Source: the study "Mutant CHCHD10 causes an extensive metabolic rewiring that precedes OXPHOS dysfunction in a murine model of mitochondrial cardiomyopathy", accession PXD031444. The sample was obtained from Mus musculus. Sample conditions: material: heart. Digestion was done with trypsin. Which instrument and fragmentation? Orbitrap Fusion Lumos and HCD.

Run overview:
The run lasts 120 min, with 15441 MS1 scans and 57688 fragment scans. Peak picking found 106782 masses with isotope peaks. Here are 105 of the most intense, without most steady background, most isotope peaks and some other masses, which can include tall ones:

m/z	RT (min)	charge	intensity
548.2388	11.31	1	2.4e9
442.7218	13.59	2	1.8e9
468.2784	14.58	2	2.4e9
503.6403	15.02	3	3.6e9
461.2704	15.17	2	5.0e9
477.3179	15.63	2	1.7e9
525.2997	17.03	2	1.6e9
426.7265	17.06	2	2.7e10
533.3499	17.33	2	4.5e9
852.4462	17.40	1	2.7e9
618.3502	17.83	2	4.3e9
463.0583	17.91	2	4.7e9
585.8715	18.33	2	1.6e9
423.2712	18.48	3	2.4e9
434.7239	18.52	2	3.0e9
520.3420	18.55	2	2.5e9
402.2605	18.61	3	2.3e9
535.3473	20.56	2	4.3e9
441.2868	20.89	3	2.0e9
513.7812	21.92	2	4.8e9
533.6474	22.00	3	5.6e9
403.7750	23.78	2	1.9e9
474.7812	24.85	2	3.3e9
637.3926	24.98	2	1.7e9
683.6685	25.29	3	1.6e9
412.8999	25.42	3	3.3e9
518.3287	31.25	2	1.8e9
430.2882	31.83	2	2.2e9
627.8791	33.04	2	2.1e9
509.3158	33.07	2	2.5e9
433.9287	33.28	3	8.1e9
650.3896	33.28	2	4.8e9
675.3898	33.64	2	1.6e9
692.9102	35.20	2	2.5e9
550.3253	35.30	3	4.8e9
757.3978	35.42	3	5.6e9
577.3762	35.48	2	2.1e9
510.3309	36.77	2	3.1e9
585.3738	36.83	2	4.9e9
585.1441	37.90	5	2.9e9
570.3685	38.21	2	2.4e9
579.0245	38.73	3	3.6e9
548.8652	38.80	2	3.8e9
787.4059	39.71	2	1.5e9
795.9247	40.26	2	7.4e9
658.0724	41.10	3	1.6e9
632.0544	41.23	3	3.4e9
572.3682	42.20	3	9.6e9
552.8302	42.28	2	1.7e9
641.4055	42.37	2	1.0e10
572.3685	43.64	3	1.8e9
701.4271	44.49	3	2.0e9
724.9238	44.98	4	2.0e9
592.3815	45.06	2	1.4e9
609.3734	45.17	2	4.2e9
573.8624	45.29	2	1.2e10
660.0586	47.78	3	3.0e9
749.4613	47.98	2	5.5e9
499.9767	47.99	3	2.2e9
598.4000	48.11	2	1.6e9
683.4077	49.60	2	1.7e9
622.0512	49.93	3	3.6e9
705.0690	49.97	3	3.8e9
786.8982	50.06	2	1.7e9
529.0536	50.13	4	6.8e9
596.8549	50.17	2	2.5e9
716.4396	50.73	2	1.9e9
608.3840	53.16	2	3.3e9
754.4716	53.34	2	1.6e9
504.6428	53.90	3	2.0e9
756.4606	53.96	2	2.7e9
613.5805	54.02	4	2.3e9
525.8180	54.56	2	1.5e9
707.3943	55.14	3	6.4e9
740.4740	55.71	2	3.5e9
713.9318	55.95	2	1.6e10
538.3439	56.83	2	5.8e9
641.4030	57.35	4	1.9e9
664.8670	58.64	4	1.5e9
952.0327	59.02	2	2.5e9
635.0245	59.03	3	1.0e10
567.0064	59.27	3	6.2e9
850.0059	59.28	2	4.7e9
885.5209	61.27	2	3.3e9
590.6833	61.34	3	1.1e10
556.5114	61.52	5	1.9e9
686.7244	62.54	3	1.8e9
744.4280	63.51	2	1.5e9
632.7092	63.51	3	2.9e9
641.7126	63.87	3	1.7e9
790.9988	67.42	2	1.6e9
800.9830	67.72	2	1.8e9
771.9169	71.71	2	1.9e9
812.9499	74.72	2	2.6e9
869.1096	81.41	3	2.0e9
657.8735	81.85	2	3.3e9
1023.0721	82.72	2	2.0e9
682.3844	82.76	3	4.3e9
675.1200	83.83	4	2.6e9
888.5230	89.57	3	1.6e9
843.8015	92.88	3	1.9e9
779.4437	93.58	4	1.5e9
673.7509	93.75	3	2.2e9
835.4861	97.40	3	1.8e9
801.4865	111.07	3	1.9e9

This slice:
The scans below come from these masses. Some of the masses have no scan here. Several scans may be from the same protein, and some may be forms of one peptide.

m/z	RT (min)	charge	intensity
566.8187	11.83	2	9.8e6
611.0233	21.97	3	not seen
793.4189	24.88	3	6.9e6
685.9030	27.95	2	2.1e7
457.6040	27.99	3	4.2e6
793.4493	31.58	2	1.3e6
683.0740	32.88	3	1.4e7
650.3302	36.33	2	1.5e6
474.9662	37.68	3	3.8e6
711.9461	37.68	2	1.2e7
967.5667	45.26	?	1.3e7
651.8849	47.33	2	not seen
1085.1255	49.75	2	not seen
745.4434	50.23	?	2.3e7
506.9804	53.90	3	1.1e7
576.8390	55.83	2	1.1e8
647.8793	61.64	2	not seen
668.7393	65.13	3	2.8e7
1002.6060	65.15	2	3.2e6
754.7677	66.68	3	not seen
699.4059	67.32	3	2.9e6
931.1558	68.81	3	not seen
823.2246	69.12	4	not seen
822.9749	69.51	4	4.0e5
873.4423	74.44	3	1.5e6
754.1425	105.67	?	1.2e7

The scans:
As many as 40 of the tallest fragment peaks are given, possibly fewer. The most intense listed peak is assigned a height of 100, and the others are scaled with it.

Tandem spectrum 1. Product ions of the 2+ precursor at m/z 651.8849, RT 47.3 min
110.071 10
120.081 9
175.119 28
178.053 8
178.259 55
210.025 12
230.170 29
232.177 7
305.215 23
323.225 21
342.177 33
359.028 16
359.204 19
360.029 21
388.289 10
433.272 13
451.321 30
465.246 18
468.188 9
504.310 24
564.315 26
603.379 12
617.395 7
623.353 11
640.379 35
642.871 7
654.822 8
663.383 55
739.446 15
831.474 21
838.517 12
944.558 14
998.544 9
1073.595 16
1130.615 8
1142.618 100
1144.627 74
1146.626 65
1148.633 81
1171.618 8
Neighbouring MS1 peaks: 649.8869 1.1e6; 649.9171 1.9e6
Ions assigned:
- 175.12: y1
- 359.20: y3
- 640.38: y6
- 739.45: y7
- 838.52: y8
- 465.25: b1
- 564.32: b2
- 663.38: b3
- 831.47: b5
- 944.56: b6
- 342.18: y3-17
- 623.35: y6-17
- 642.87: prec-18^2
- 305.22: intact tag
Putative peptide: (+304.21)-C(+57.02)VVPALPSR
How sure: very likely

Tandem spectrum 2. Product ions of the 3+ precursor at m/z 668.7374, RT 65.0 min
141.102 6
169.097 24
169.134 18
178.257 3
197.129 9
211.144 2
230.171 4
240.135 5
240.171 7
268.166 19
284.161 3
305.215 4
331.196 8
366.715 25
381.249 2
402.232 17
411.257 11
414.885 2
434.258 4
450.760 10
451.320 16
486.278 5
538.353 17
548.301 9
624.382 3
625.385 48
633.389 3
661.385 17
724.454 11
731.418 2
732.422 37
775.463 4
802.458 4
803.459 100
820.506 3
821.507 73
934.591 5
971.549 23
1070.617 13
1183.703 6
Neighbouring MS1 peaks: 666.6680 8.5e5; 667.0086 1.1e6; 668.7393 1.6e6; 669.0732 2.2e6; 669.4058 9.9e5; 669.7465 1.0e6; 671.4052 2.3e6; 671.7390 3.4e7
Ions assigned:
- 451.32: y1
- 538.35: y2
- 625.39: y3
- 724.45: y4
- 821.51: y5
- 411.26: y5^2
- 934.59: y6
- 434.26: b1
- 548.30: b2
- 661.39: b3
- 732.42: b4
- 803.46: b5
- 971.55: b7
- 1070.62: b8
- 1183.70: b9
- 633.39: a3
- 775.46: a5
- 141.10: internal AP-28
- 169.10: internal AP
- 169.13: internal PV-28
- 197.13: internal PV
- 211.14: internal LP
- 240.14: internal AAP
- 268.17: internal PAV
- 284.16: internal PVS
- 381.25: internal PAVL
- 305.22: intact tag
Putative peptide: (+304.21)-ENLAAPAVLPVSSK(+304.21)
How sure: near certain

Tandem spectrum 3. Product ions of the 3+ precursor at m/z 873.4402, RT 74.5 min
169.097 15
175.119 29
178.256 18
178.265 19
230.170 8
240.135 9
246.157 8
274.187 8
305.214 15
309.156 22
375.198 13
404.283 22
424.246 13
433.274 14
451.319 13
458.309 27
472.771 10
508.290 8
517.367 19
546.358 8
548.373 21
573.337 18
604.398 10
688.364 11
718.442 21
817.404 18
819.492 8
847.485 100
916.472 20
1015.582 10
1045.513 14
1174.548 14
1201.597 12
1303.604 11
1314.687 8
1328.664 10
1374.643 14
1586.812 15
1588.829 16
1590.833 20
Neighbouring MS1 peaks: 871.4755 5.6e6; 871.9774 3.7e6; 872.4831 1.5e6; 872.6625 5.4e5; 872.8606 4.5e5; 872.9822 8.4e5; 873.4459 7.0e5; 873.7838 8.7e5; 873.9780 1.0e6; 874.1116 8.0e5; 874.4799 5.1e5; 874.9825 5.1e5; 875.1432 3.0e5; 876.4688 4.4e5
Ions assigned:
- 175.12: y1
- 274.19: y2
- 458.31: y4
- 573.34: y5
- 688.36: y6
- 817.40: y7
- 916.47: y8
- 1045.51: y9
- 1174.55: y10
- 1303.60: y11
- 1374.64: y12
- 404.28: b1
- 517.37: b2
- 604.40: b3
- 718.44: b4
- 847.49: b5
- 1015.58: b7
- 819.49: a5
- 169.10: internal PA
- 240.14: internal PAA
- 305.21: intact tag
Putative peptide: (+304.21)-VLSNEPAASAAEEEVEDDALVR
How sure: near certain

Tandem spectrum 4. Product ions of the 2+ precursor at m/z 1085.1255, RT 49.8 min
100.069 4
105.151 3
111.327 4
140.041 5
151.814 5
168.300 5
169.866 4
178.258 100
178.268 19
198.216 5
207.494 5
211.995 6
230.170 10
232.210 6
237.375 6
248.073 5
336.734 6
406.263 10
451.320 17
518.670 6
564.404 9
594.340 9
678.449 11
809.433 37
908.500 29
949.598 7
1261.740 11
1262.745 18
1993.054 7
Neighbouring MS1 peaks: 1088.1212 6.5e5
Ions assigned:
- 451.32: y1
- 564.40: y2
- 678.45: y3
- 949.60: y6
- 1261.74: y9
- 406.26: b1
- 594.34: b3
- 809.43: b5
- 908.50: b6
Putative peptide: (+304.21)-TSTSQVPSQGTLNLK(+304.21)
How sure: near certain

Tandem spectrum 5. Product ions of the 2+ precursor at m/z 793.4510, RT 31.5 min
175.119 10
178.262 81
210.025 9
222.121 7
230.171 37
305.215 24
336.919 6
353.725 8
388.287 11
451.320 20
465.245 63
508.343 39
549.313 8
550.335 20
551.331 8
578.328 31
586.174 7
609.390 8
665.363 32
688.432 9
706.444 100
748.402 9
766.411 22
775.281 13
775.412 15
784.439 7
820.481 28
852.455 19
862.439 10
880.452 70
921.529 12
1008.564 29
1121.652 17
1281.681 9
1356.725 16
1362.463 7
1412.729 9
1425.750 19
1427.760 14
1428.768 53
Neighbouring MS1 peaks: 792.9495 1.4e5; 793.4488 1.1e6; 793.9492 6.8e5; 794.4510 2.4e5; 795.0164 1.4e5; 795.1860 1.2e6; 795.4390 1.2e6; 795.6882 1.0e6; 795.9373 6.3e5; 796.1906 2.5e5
Ions assigned:
- 451.32: y1
- 508.34: y2
- 609.39: y3
- 706.44: y4
- 353.73: y4^2
- 820.48: y5
- 921.53: y6
- 1008.56: y7
- 1121.65: y8
- 465.25: b1
- 578.33: b2
- 665.36: b3
- 766.41: b4
- 880.45: b5
- 688.43: y4-18
- 748.40: b4-18
- 862.44: b5-18
- 550.34: a2
- 852.46: a5
- 784.44: prec-18^2
- 305.22: intact tag
Putative peptide: (+304.21)-C(+57.02)ISTNPTGK(+304.21)
How sure: near certain

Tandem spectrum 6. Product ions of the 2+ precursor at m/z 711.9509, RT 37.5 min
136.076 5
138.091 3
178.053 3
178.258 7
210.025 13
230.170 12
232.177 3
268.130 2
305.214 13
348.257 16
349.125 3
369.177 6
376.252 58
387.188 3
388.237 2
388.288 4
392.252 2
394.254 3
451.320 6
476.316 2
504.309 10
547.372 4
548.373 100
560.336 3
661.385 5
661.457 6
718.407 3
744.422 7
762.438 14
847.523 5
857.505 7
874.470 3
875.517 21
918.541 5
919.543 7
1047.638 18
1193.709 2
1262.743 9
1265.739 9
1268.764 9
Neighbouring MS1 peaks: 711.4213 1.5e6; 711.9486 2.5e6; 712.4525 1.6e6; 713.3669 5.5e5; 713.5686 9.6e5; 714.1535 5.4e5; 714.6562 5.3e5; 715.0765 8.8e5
Ions assigned:
- 451.32: y1
- 548.37: y2
- 661.46: y3
- 1047.64: y7
- 376.25: b1
- 560.34: b3
- 661.39: b4
- 762.44: b5
- 875.52: b6
- 744.42: b5-18
- 857.51: b6-18
- 348.26: a1
- 847.52: a6
- 387.19: internal PSTT
- 305.21: intact tag
Putative peptide: (+304.21)-APSTTIPK(+304.21)
How sure: very likely

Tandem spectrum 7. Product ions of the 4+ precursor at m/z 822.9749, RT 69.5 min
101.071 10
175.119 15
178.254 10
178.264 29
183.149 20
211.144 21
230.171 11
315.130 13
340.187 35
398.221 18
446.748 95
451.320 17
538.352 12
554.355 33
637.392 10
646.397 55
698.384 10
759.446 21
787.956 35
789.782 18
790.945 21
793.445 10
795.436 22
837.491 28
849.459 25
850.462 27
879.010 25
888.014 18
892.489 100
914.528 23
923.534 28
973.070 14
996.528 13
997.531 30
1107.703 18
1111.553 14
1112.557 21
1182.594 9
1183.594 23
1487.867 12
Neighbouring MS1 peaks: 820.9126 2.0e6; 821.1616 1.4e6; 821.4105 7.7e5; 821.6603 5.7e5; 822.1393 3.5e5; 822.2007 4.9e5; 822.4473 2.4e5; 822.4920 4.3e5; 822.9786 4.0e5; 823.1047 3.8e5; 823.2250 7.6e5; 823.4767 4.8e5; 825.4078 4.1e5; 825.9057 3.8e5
Ions assigned:
- 451.32: y1
- 538.35: y2
- 698.38: y3
- 795.44: y4
- 398.22: y4^2
- 892.49: y5
- 446.75: y5^2
- 1107.70: b5
- 554.36: b5^2
- 646.40: b7^2
- 759.45: b9^2
- 787.96: b10^2
- 837.49: b11^2
- 888.01: b12^2
- 923.53: b13^2
- 973.07: b14^2
- 637.39: b7-18^2
- 879.01: b12-18^2
- 914.53: b13-18^2
- 183.15: internal PL-28
- 211.14: internal PL
- 340.19: internal PLE
Putative peptide: (+304.21)-K(+304.21)TPATPSPEGVTAVPLEIPPC(+57.02)SK(+304.21)
How sure: near certain

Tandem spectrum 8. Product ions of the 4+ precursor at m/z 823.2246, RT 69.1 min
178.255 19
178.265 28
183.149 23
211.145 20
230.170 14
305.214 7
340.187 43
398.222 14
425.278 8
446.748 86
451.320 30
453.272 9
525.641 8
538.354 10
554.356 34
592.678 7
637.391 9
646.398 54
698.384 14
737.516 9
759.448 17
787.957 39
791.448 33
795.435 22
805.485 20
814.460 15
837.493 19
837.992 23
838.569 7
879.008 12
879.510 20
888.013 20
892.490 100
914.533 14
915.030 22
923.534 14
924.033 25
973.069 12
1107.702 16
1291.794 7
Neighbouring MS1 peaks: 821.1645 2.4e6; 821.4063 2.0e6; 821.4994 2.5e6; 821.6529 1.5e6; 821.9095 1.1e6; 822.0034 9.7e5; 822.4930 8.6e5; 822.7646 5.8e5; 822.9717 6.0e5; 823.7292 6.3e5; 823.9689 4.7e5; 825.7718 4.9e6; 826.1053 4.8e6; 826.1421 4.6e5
Ions assigned:
- 451.32: y1
- 538.35: y2
- 698.38: y3
- 795.44: y4
- 398.22: y4^2
- 892.49: y5
- 446.75: y5^2
- 737.52: b1
- 838.57: b2
- 1107.70: b5
- 554.36: b5^2
- 1291.79: b7
- 646.40: b7^2
- 759.45: b9^2
- 787.96: b10^2
- 837.49: b11^2
- 888.01: b12^2
- 923.53: b13^2
- 973.07: b14^2
- 637.39: b7-18^2
- 879.01: b12-18^2
- 879.51: b12-17^2
- 914.53: b13-18^2
- 183.15: internal PL-28
- 211.15: internal PL
- 340.19: internal PLE
- 453.27: internal PLEI
- 305.21: intact tag
- 837.99: b11^2 iso1
- 915.03: b13-18^2 iso1
- 924.03: b13^2 iso1
Putative peptide: (+304.21)-K(+304.21)TPATPSPEGVTAVPLEIPPC(+57.02)SK(+304.21) with an M+1 precursor
How sure: near certain

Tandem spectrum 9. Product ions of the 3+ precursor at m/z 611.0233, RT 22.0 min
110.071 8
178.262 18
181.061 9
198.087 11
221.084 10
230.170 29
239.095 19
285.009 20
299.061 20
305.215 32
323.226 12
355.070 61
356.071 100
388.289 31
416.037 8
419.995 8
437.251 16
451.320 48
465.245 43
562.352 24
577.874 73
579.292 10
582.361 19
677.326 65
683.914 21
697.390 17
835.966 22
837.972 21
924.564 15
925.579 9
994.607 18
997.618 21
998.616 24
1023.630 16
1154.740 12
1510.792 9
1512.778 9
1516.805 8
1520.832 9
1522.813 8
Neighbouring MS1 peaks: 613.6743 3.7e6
Ions assigned:
- 451.32: y1
- 1154.74: y5
- 577.87: y5^2
- 683.91: y7^2
- 465.25: b1
- 677.33: b3
- 437.25: a1
- 305.22: intact tag
Putative peptide: (+304.21)-C(+57.02)PDPSSK(+304.21)K(+304.21)
How sure: very likely

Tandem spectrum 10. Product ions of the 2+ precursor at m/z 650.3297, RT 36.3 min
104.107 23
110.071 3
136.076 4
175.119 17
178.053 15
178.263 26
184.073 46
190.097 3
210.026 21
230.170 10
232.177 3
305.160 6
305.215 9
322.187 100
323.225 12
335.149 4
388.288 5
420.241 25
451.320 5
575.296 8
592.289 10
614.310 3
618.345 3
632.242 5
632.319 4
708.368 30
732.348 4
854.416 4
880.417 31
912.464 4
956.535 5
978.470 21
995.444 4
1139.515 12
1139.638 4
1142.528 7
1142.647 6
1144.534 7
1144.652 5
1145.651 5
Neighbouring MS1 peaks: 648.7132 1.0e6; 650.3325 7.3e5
Ions assigned: nothing assigned
Putative peptide: no reliable match

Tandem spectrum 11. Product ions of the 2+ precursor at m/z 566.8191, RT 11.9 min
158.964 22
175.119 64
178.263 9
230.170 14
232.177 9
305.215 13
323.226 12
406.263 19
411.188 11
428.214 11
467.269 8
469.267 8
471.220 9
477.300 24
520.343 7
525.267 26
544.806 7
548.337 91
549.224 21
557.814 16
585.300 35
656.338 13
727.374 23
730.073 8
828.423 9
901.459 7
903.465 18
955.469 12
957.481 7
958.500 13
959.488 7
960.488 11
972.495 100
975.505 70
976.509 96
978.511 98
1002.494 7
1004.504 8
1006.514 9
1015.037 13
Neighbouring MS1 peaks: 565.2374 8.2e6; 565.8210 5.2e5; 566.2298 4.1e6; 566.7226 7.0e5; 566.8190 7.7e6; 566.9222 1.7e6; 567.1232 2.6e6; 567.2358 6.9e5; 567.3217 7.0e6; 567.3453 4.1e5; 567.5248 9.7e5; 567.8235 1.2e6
Ions assigned:
- 175.12: y1
- 585.30: y5
- 656.34: y6
- 727.37: y7
- 406.26: b1
- 477.30: b2
- 548.34: b3
- 471.22: y4-17
- 520.34: a3
- 557.81: prec-18^2
- 411.19: internal PPSE
- 305.22: intact tag
Putative peptide: (+304.21)-TAAPPSER
How sure: near certain

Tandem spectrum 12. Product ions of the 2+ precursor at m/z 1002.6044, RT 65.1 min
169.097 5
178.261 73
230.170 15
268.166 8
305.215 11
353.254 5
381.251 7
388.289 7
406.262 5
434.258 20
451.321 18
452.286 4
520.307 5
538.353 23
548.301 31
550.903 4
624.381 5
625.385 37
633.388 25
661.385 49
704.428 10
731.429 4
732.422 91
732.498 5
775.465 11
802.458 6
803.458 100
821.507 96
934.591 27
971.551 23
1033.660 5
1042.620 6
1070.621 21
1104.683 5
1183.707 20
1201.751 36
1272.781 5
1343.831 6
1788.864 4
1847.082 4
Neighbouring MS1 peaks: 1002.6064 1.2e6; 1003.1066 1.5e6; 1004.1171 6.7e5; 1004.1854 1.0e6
The same neutral mass as scan 2, in a different charge state and at about the same time. Recurring here: scan 2's b7, b8, b9, y1, y2, y3, y5 and y6.
Ions assigned:
- 451.32: y1
- 538.35: y2
- 625.39: y3
- 821.51: y5
- 934.59: y6
- 1033.66: y7
- 1201.75: y9
- 1272.78: y10
- 1343.83: y11
- 434.26: b1
- 548.30: b2
- 661.39: b3
- 732.42: b4
- 803.46: b5
- 971.55: b7
- 1070.62: b8
- 1183.71: b9
- 406.26: a1
- 520.31: a2
- 633.39: a3
- 704.43: a4
- 775.47: a5
- 1042.62: a8
- 169.10: internal AP
- 268.17: internal PAV
- 381.25: internal PAVL
- 305.22: intact tag
Putative peptide: (+304.21)-ENLAAPAVLPVSSK(+304.21)
How sure: near certain

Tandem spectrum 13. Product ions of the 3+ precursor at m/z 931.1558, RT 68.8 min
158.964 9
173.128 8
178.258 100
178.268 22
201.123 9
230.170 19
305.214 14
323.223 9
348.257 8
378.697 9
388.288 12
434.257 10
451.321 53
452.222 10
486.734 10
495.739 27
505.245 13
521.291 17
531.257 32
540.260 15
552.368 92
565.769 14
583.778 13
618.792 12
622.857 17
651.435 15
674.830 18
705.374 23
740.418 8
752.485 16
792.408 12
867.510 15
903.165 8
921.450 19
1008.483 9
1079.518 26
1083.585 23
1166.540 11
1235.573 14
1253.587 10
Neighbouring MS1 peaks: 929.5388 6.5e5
Ions assigned:
- 451.32: y1
- 552.37: y2
- 651.44: y3
- 752.49: y4
- 867.51: y5
- 1083.59: y7
- 434.26: b1
- 521.29: b2
- 705.37: b4
- 792.41: b5
- 921.45: b6
- 1008.48: b7
- 1079.52: b8
- 1253.59: b10
- 1235.57: b10-18
- 173.13: internal SL-28
- 201.12: internal SL
- 305.21: intact tag
Putative peptide: (+304.21)-ESPSSQ(+0.98)SASSLEVLSEDTVTK(+304.21) with an M+1 precursor
How sure: very likely

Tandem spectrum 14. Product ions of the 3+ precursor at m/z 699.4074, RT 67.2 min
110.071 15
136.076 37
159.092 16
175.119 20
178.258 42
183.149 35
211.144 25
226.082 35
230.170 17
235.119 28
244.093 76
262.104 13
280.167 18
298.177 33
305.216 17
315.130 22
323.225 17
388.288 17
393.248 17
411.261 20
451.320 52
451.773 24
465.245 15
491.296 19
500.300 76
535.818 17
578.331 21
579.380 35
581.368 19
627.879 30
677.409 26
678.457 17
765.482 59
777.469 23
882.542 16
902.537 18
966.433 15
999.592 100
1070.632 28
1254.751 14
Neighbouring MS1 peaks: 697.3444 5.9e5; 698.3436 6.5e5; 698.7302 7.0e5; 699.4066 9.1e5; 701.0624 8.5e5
Ions assigned:
- 451.32: y1
- 579.38: y2
- 765.48: y4
- 902.54: y5
- 451.77: y5^2
- 999.59: y6
- 500.30: y6^2
- 1070.63: y7
- 535.82: y7^2
- 1254.75: y9
- 627.88: y9^2
- 677.41: y10^2
- 777.47: y12^2
- 882.54: y14^2
- 262.10: b3
- 491.30: y6-18^2
- 244.09: b3-18
- 315.13: b4-18
- 183.15: internal PL-28
- 211.14: internal PL
- 235.12: internal PH
- 280.17: internal PLS-18
- 298.18: internal PLS
- 411.26: internal PLSL
- 581.37: internal PLSLVA
- 110.07: immonium H
- 305.22: intact tag
Putative peptide: SSSAPLSLVALAPHSVQK(+304.21)
How sure: near certain

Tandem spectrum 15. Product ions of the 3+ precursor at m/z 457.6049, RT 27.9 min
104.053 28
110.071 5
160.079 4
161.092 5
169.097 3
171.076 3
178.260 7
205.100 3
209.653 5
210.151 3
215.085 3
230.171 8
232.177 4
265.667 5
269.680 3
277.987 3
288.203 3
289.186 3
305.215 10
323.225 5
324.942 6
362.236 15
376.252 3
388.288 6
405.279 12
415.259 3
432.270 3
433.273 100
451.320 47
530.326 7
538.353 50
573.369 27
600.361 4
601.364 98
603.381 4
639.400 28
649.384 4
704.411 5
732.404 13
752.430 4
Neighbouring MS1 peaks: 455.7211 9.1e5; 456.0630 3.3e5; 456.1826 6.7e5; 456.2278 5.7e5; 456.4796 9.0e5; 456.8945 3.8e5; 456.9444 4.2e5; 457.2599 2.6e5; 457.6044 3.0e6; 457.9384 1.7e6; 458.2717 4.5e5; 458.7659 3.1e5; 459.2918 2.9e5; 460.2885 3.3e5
Ions assigned:
- 451.32: y1
- 538.35: y2
- 269.68: y2^2
- 639.40: y3
- 362.24: b1
- 433.27: b2
- 530.33: b3
- 601.36: b4
- 732.40: b5
- 752.43: y4-18
- 415.26: b2-18
- 405.28: a2
- 573.37: a4
- 704.41: a5
- 169.10: internal AP
- 104.05: immonium M
- 305.22: intact tag
Putative peptide: (+304.21)-GAPAMTSK(+304.21)
How sure: near certain

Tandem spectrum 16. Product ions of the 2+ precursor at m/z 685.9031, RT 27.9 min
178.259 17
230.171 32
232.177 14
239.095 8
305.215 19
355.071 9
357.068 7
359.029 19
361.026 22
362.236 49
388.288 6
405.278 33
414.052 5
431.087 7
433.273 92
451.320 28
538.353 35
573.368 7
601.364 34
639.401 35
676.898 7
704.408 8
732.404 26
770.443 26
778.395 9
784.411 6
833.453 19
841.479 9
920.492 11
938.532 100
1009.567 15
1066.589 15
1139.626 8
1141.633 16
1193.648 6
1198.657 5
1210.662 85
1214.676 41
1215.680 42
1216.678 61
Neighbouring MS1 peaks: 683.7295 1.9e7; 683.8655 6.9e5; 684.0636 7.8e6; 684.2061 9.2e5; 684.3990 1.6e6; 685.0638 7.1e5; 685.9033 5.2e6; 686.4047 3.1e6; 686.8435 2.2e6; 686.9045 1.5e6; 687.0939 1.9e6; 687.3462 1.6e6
The same neutral mass as scan 15, in a different charge state and at about the same time. The peaks in common include scan 15's b1, b2, b4, b5, y1, y2 and y3.
Ions assigned:
- 451.32: y1
- 538.35: y2
- 639.40: y3
- 770.44: y4
- 841.48: y5
- 938.53: y6
- 1009.57: y7
- 362.24: b1
- 433.27: b2
- 601.36: b4
- 732.40: b5
- 833.45: b6
- 920.49: b7
- 405.28: a2
- 573.37: a4
- 704.41: a5
- 676.90: prec-18^2
- 305.22: intact tag
Putative peptide: (+304.21)-GAPAMTSK(+304.21)
How sure: near certain

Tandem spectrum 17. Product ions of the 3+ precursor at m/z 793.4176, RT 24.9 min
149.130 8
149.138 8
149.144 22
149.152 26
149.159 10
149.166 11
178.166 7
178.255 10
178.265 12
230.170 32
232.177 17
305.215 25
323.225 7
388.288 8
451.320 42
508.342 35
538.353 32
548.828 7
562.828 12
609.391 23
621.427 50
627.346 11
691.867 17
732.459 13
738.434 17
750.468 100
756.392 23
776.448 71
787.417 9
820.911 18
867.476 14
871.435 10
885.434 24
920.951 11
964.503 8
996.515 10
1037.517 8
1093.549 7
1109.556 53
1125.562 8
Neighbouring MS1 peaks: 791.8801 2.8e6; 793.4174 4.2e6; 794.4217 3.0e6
Ions assigned:
- 451.32: y1
- 538.35: y2
- 609.39: y3
- 738.43: y4
- 867.48: y5
- 996.52: y6
- 1125.56: y7
- 562.83: b4^2
- 627.35: b5^2
- 691.87: b6^2
- 756.39: b7^2
- 820.91: b8^2
- 885.43: b9^2
- 920.95: b10^2
- 787.42: prec-18^3
- 305.22: intact tag
Putative peptide: (+304.21)-K(+304.21)EEEEEEEEASK(+304.21)
How sure: near certain

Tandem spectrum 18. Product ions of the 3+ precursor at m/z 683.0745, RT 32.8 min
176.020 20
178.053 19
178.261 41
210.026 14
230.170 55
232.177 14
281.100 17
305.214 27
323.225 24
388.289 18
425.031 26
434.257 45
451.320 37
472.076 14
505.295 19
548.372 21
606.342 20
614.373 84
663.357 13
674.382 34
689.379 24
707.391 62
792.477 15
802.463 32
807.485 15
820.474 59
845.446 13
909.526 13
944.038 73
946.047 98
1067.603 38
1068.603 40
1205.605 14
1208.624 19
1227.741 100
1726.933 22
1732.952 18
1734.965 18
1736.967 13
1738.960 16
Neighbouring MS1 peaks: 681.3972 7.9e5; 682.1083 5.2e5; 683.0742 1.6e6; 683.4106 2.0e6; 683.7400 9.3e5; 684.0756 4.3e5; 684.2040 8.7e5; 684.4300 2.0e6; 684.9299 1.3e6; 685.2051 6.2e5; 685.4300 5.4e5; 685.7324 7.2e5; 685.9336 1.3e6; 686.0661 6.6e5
Ions assigned:
- 451.32: y1
- 1227.74: y5
- 614.37: y5^2
- 807.49: y9^2
- 434.26: b1
- 505.30: b2
- 606.34: b3
- 707.39: b4
- 820.47: b5
- 689.38: b4-18
- 802.46: b5-18
- 792.48: a5
- 305.21: intact tag
Putative peptide: (+304.21)-EATTIPSC(+57.02)K(+304.21)K(+304.21)
How sure: near certain

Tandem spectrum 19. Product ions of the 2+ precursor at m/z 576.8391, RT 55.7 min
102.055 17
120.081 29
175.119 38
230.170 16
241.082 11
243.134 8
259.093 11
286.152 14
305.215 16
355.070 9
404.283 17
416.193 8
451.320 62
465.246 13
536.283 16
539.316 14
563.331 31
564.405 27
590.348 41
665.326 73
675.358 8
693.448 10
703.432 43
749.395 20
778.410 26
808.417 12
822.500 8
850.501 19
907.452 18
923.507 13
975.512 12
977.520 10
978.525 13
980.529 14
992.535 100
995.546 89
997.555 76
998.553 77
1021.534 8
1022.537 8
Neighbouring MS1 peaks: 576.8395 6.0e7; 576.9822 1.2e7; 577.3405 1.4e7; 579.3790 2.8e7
Ions assigned:
- 175.12: y1
- 563.33: y4
- 749.40: y6
- 404.28: b1
- 590.35: b3
- 703.43: b4
- 850.50: b5
- 286.15: y2-17
- 822.50: a5
- 102.06: immonium E
- 120.08: immonium F
- 305.22: intact tag
Putative peptide: (+304.21)-VGELFQR
How sure: near certain
Further peaks fit a co-eluting peptide: (+304.21)-C(+57.02)AELEEELK(+304.21) (3+, m/z 576.98): y1 451.32, b2 536.28, y2 564.41, b3 665.33, y3 693.45, b4 778.41, b5 907.45

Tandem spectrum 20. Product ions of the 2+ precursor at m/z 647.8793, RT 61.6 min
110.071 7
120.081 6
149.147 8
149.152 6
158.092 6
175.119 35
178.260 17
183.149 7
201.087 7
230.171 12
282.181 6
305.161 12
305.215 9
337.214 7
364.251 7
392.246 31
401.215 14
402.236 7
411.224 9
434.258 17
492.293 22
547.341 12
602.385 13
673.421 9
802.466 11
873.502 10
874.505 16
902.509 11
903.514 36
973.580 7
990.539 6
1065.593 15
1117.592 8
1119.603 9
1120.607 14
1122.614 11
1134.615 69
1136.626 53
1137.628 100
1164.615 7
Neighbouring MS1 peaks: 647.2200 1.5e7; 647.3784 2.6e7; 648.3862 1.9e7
Ions assigned:
- 175.12: y1
- 492.29: y4
- 902.51: y8
- 392.25: b1
- 602.39: b3
- 673.42: b4
- 802.47: b5
- 873.50: b6
- 158.09: y1-17
- 305.16: y2-17
- 364.25: a1
- 282.18: internal PIA
- 411.22: internal PIAE
- 120.08: immonium F
- 305.22: intact tag
- 874.51: b6 iso1
- 903.51: y8 iso1
Putative peptide: (+304.21)-SPIAEAVFR with an M+1 precursor
How sure: very likely
Alternatives: (+304.21)-STEAIRASR, long shot
More than one peptide fits the precursor and some of the fragments.

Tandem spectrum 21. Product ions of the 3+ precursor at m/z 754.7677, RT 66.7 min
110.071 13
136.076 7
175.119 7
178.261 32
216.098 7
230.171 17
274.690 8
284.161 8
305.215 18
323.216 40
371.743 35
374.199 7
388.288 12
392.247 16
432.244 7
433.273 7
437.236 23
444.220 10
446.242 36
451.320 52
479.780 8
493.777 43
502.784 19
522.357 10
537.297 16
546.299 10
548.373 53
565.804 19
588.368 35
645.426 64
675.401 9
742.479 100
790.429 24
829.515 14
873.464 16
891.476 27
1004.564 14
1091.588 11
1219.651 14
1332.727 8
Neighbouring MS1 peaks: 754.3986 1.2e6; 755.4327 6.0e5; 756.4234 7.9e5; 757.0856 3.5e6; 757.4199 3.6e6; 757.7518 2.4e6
Ions assigned:
- 451.32: y1
- 548.37: y2
- 274.69: y2^2
- 645.43: y3
- 323.22: y3^2
- 742.48: y4
- 371.74: y4^2
- 829.52: y5
- 392.25: b1
- 588.37: b3
- 675.40: b4
- 790.43: b5
- 891.48: b6
- 1004.56: b7
- 1091.59: b8
- 1219.65: b10
- 1332.73: b11
- 873.46: b6-18
- 216.10: internal SGA
- 284.16: internal PVS
- 305.22: intact tag
Putative peptide: (+304.21)-SPVSDTLSGALTSPPPK(+304.21)
How sure: near certain

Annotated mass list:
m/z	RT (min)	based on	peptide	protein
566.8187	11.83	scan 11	(+304.21)-TAAPPSER	Naca
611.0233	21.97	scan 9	(+304.21)-C(+57.02)PDPSSK(+304.21)K(+304.21)	Naca
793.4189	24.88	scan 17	(+304.21)-K(+304.21)EEEEEEEEASK(+304.21)	Ina
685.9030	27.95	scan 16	(+304.21)-GAPAMTSK(+304.21)	Naca
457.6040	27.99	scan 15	(+304.21)-GAPAMTSK(+304.21)	Naca
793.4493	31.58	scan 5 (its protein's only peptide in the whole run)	(+304.21)-C(+57.02)ISTNPTGK(+304.21)	Cfhr1 (rests on one peptide)
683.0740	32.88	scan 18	(+304.21)-EATTIPSC(+57.02)K(+304.21)K(+304.21)	Naca
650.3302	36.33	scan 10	not assigned	-
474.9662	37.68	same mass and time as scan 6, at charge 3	(+304.21)-APSTTIPK(+304.21)	Naca
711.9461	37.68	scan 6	(+304.21)-APSTTIPK(+304.21)	Naca
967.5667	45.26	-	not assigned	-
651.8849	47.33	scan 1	(+304.21)-C(+57.02)VVPALPSR	Naca
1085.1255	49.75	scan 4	(+304.21)-TSTSQVPSQGTLNLK(+304.21)	Naca
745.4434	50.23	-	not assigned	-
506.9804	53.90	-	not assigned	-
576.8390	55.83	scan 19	(+304.21)-VGELFQR	Ina
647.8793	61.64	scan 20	(+304.21)-SPIAEAVFR with an M+1 precursor	Acp1
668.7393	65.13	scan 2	(+304.21)-ENLAAPAVLPVSSK(+304.21)	Naca
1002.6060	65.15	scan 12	(+304.21)-ENLAAPAVLPVSSK(+304.21)	Naca
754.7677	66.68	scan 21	(+304.21)-SPVSDTLSGALTSPPPK(+304.21)	Naca
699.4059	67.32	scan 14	SSSAPLSLVALAPHSVQK(+304.21)	Naca
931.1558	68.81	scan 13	(+304.21)-ESPSSQ(+0.98)SASSLEVLSEDTVTK(+304.21) with an M+1 precursor	Naca
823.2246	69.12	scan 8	(+304.21)-K(+304.21)TPATPSPEGVTAVPLEIPPC(+57.02)SK(+304.21) with an M+1 precursor	Naca
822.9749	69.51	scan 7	(+304.21)-K(+304.21)TPATPSPEGVTAVPLEIPPC(+57.02)SK(+304.21)	Naca
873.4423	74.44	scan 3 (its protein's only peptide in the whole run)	(+304.21)-VLSNEPAASAAEEEVEDDALVR	Tbcd (rests on one peptide)
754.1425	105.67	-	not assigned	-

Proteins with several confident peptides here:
- Scans 1, 2, 4, 6, 7, 8, 9, 11, 12, 13, 14, 15, 16, 18 and 21: 12 peptides of Nascent polypeptide-associated complex subunit alpha, muscle-specific form (Naca, P70670). These scans cover residues 128-145, 179-193, 322-330, 518-538, 910-917, 951-967, 991-1013, 1499-1506, 1625-1646, 1671-1680 and 1820-1827 of its 2187 residues.
- Scans 17 and 19: 2 peptides of Alpha-internexin (Ina, P46660). These scans cover residues 139-145 and 448-459 of its 501 residues.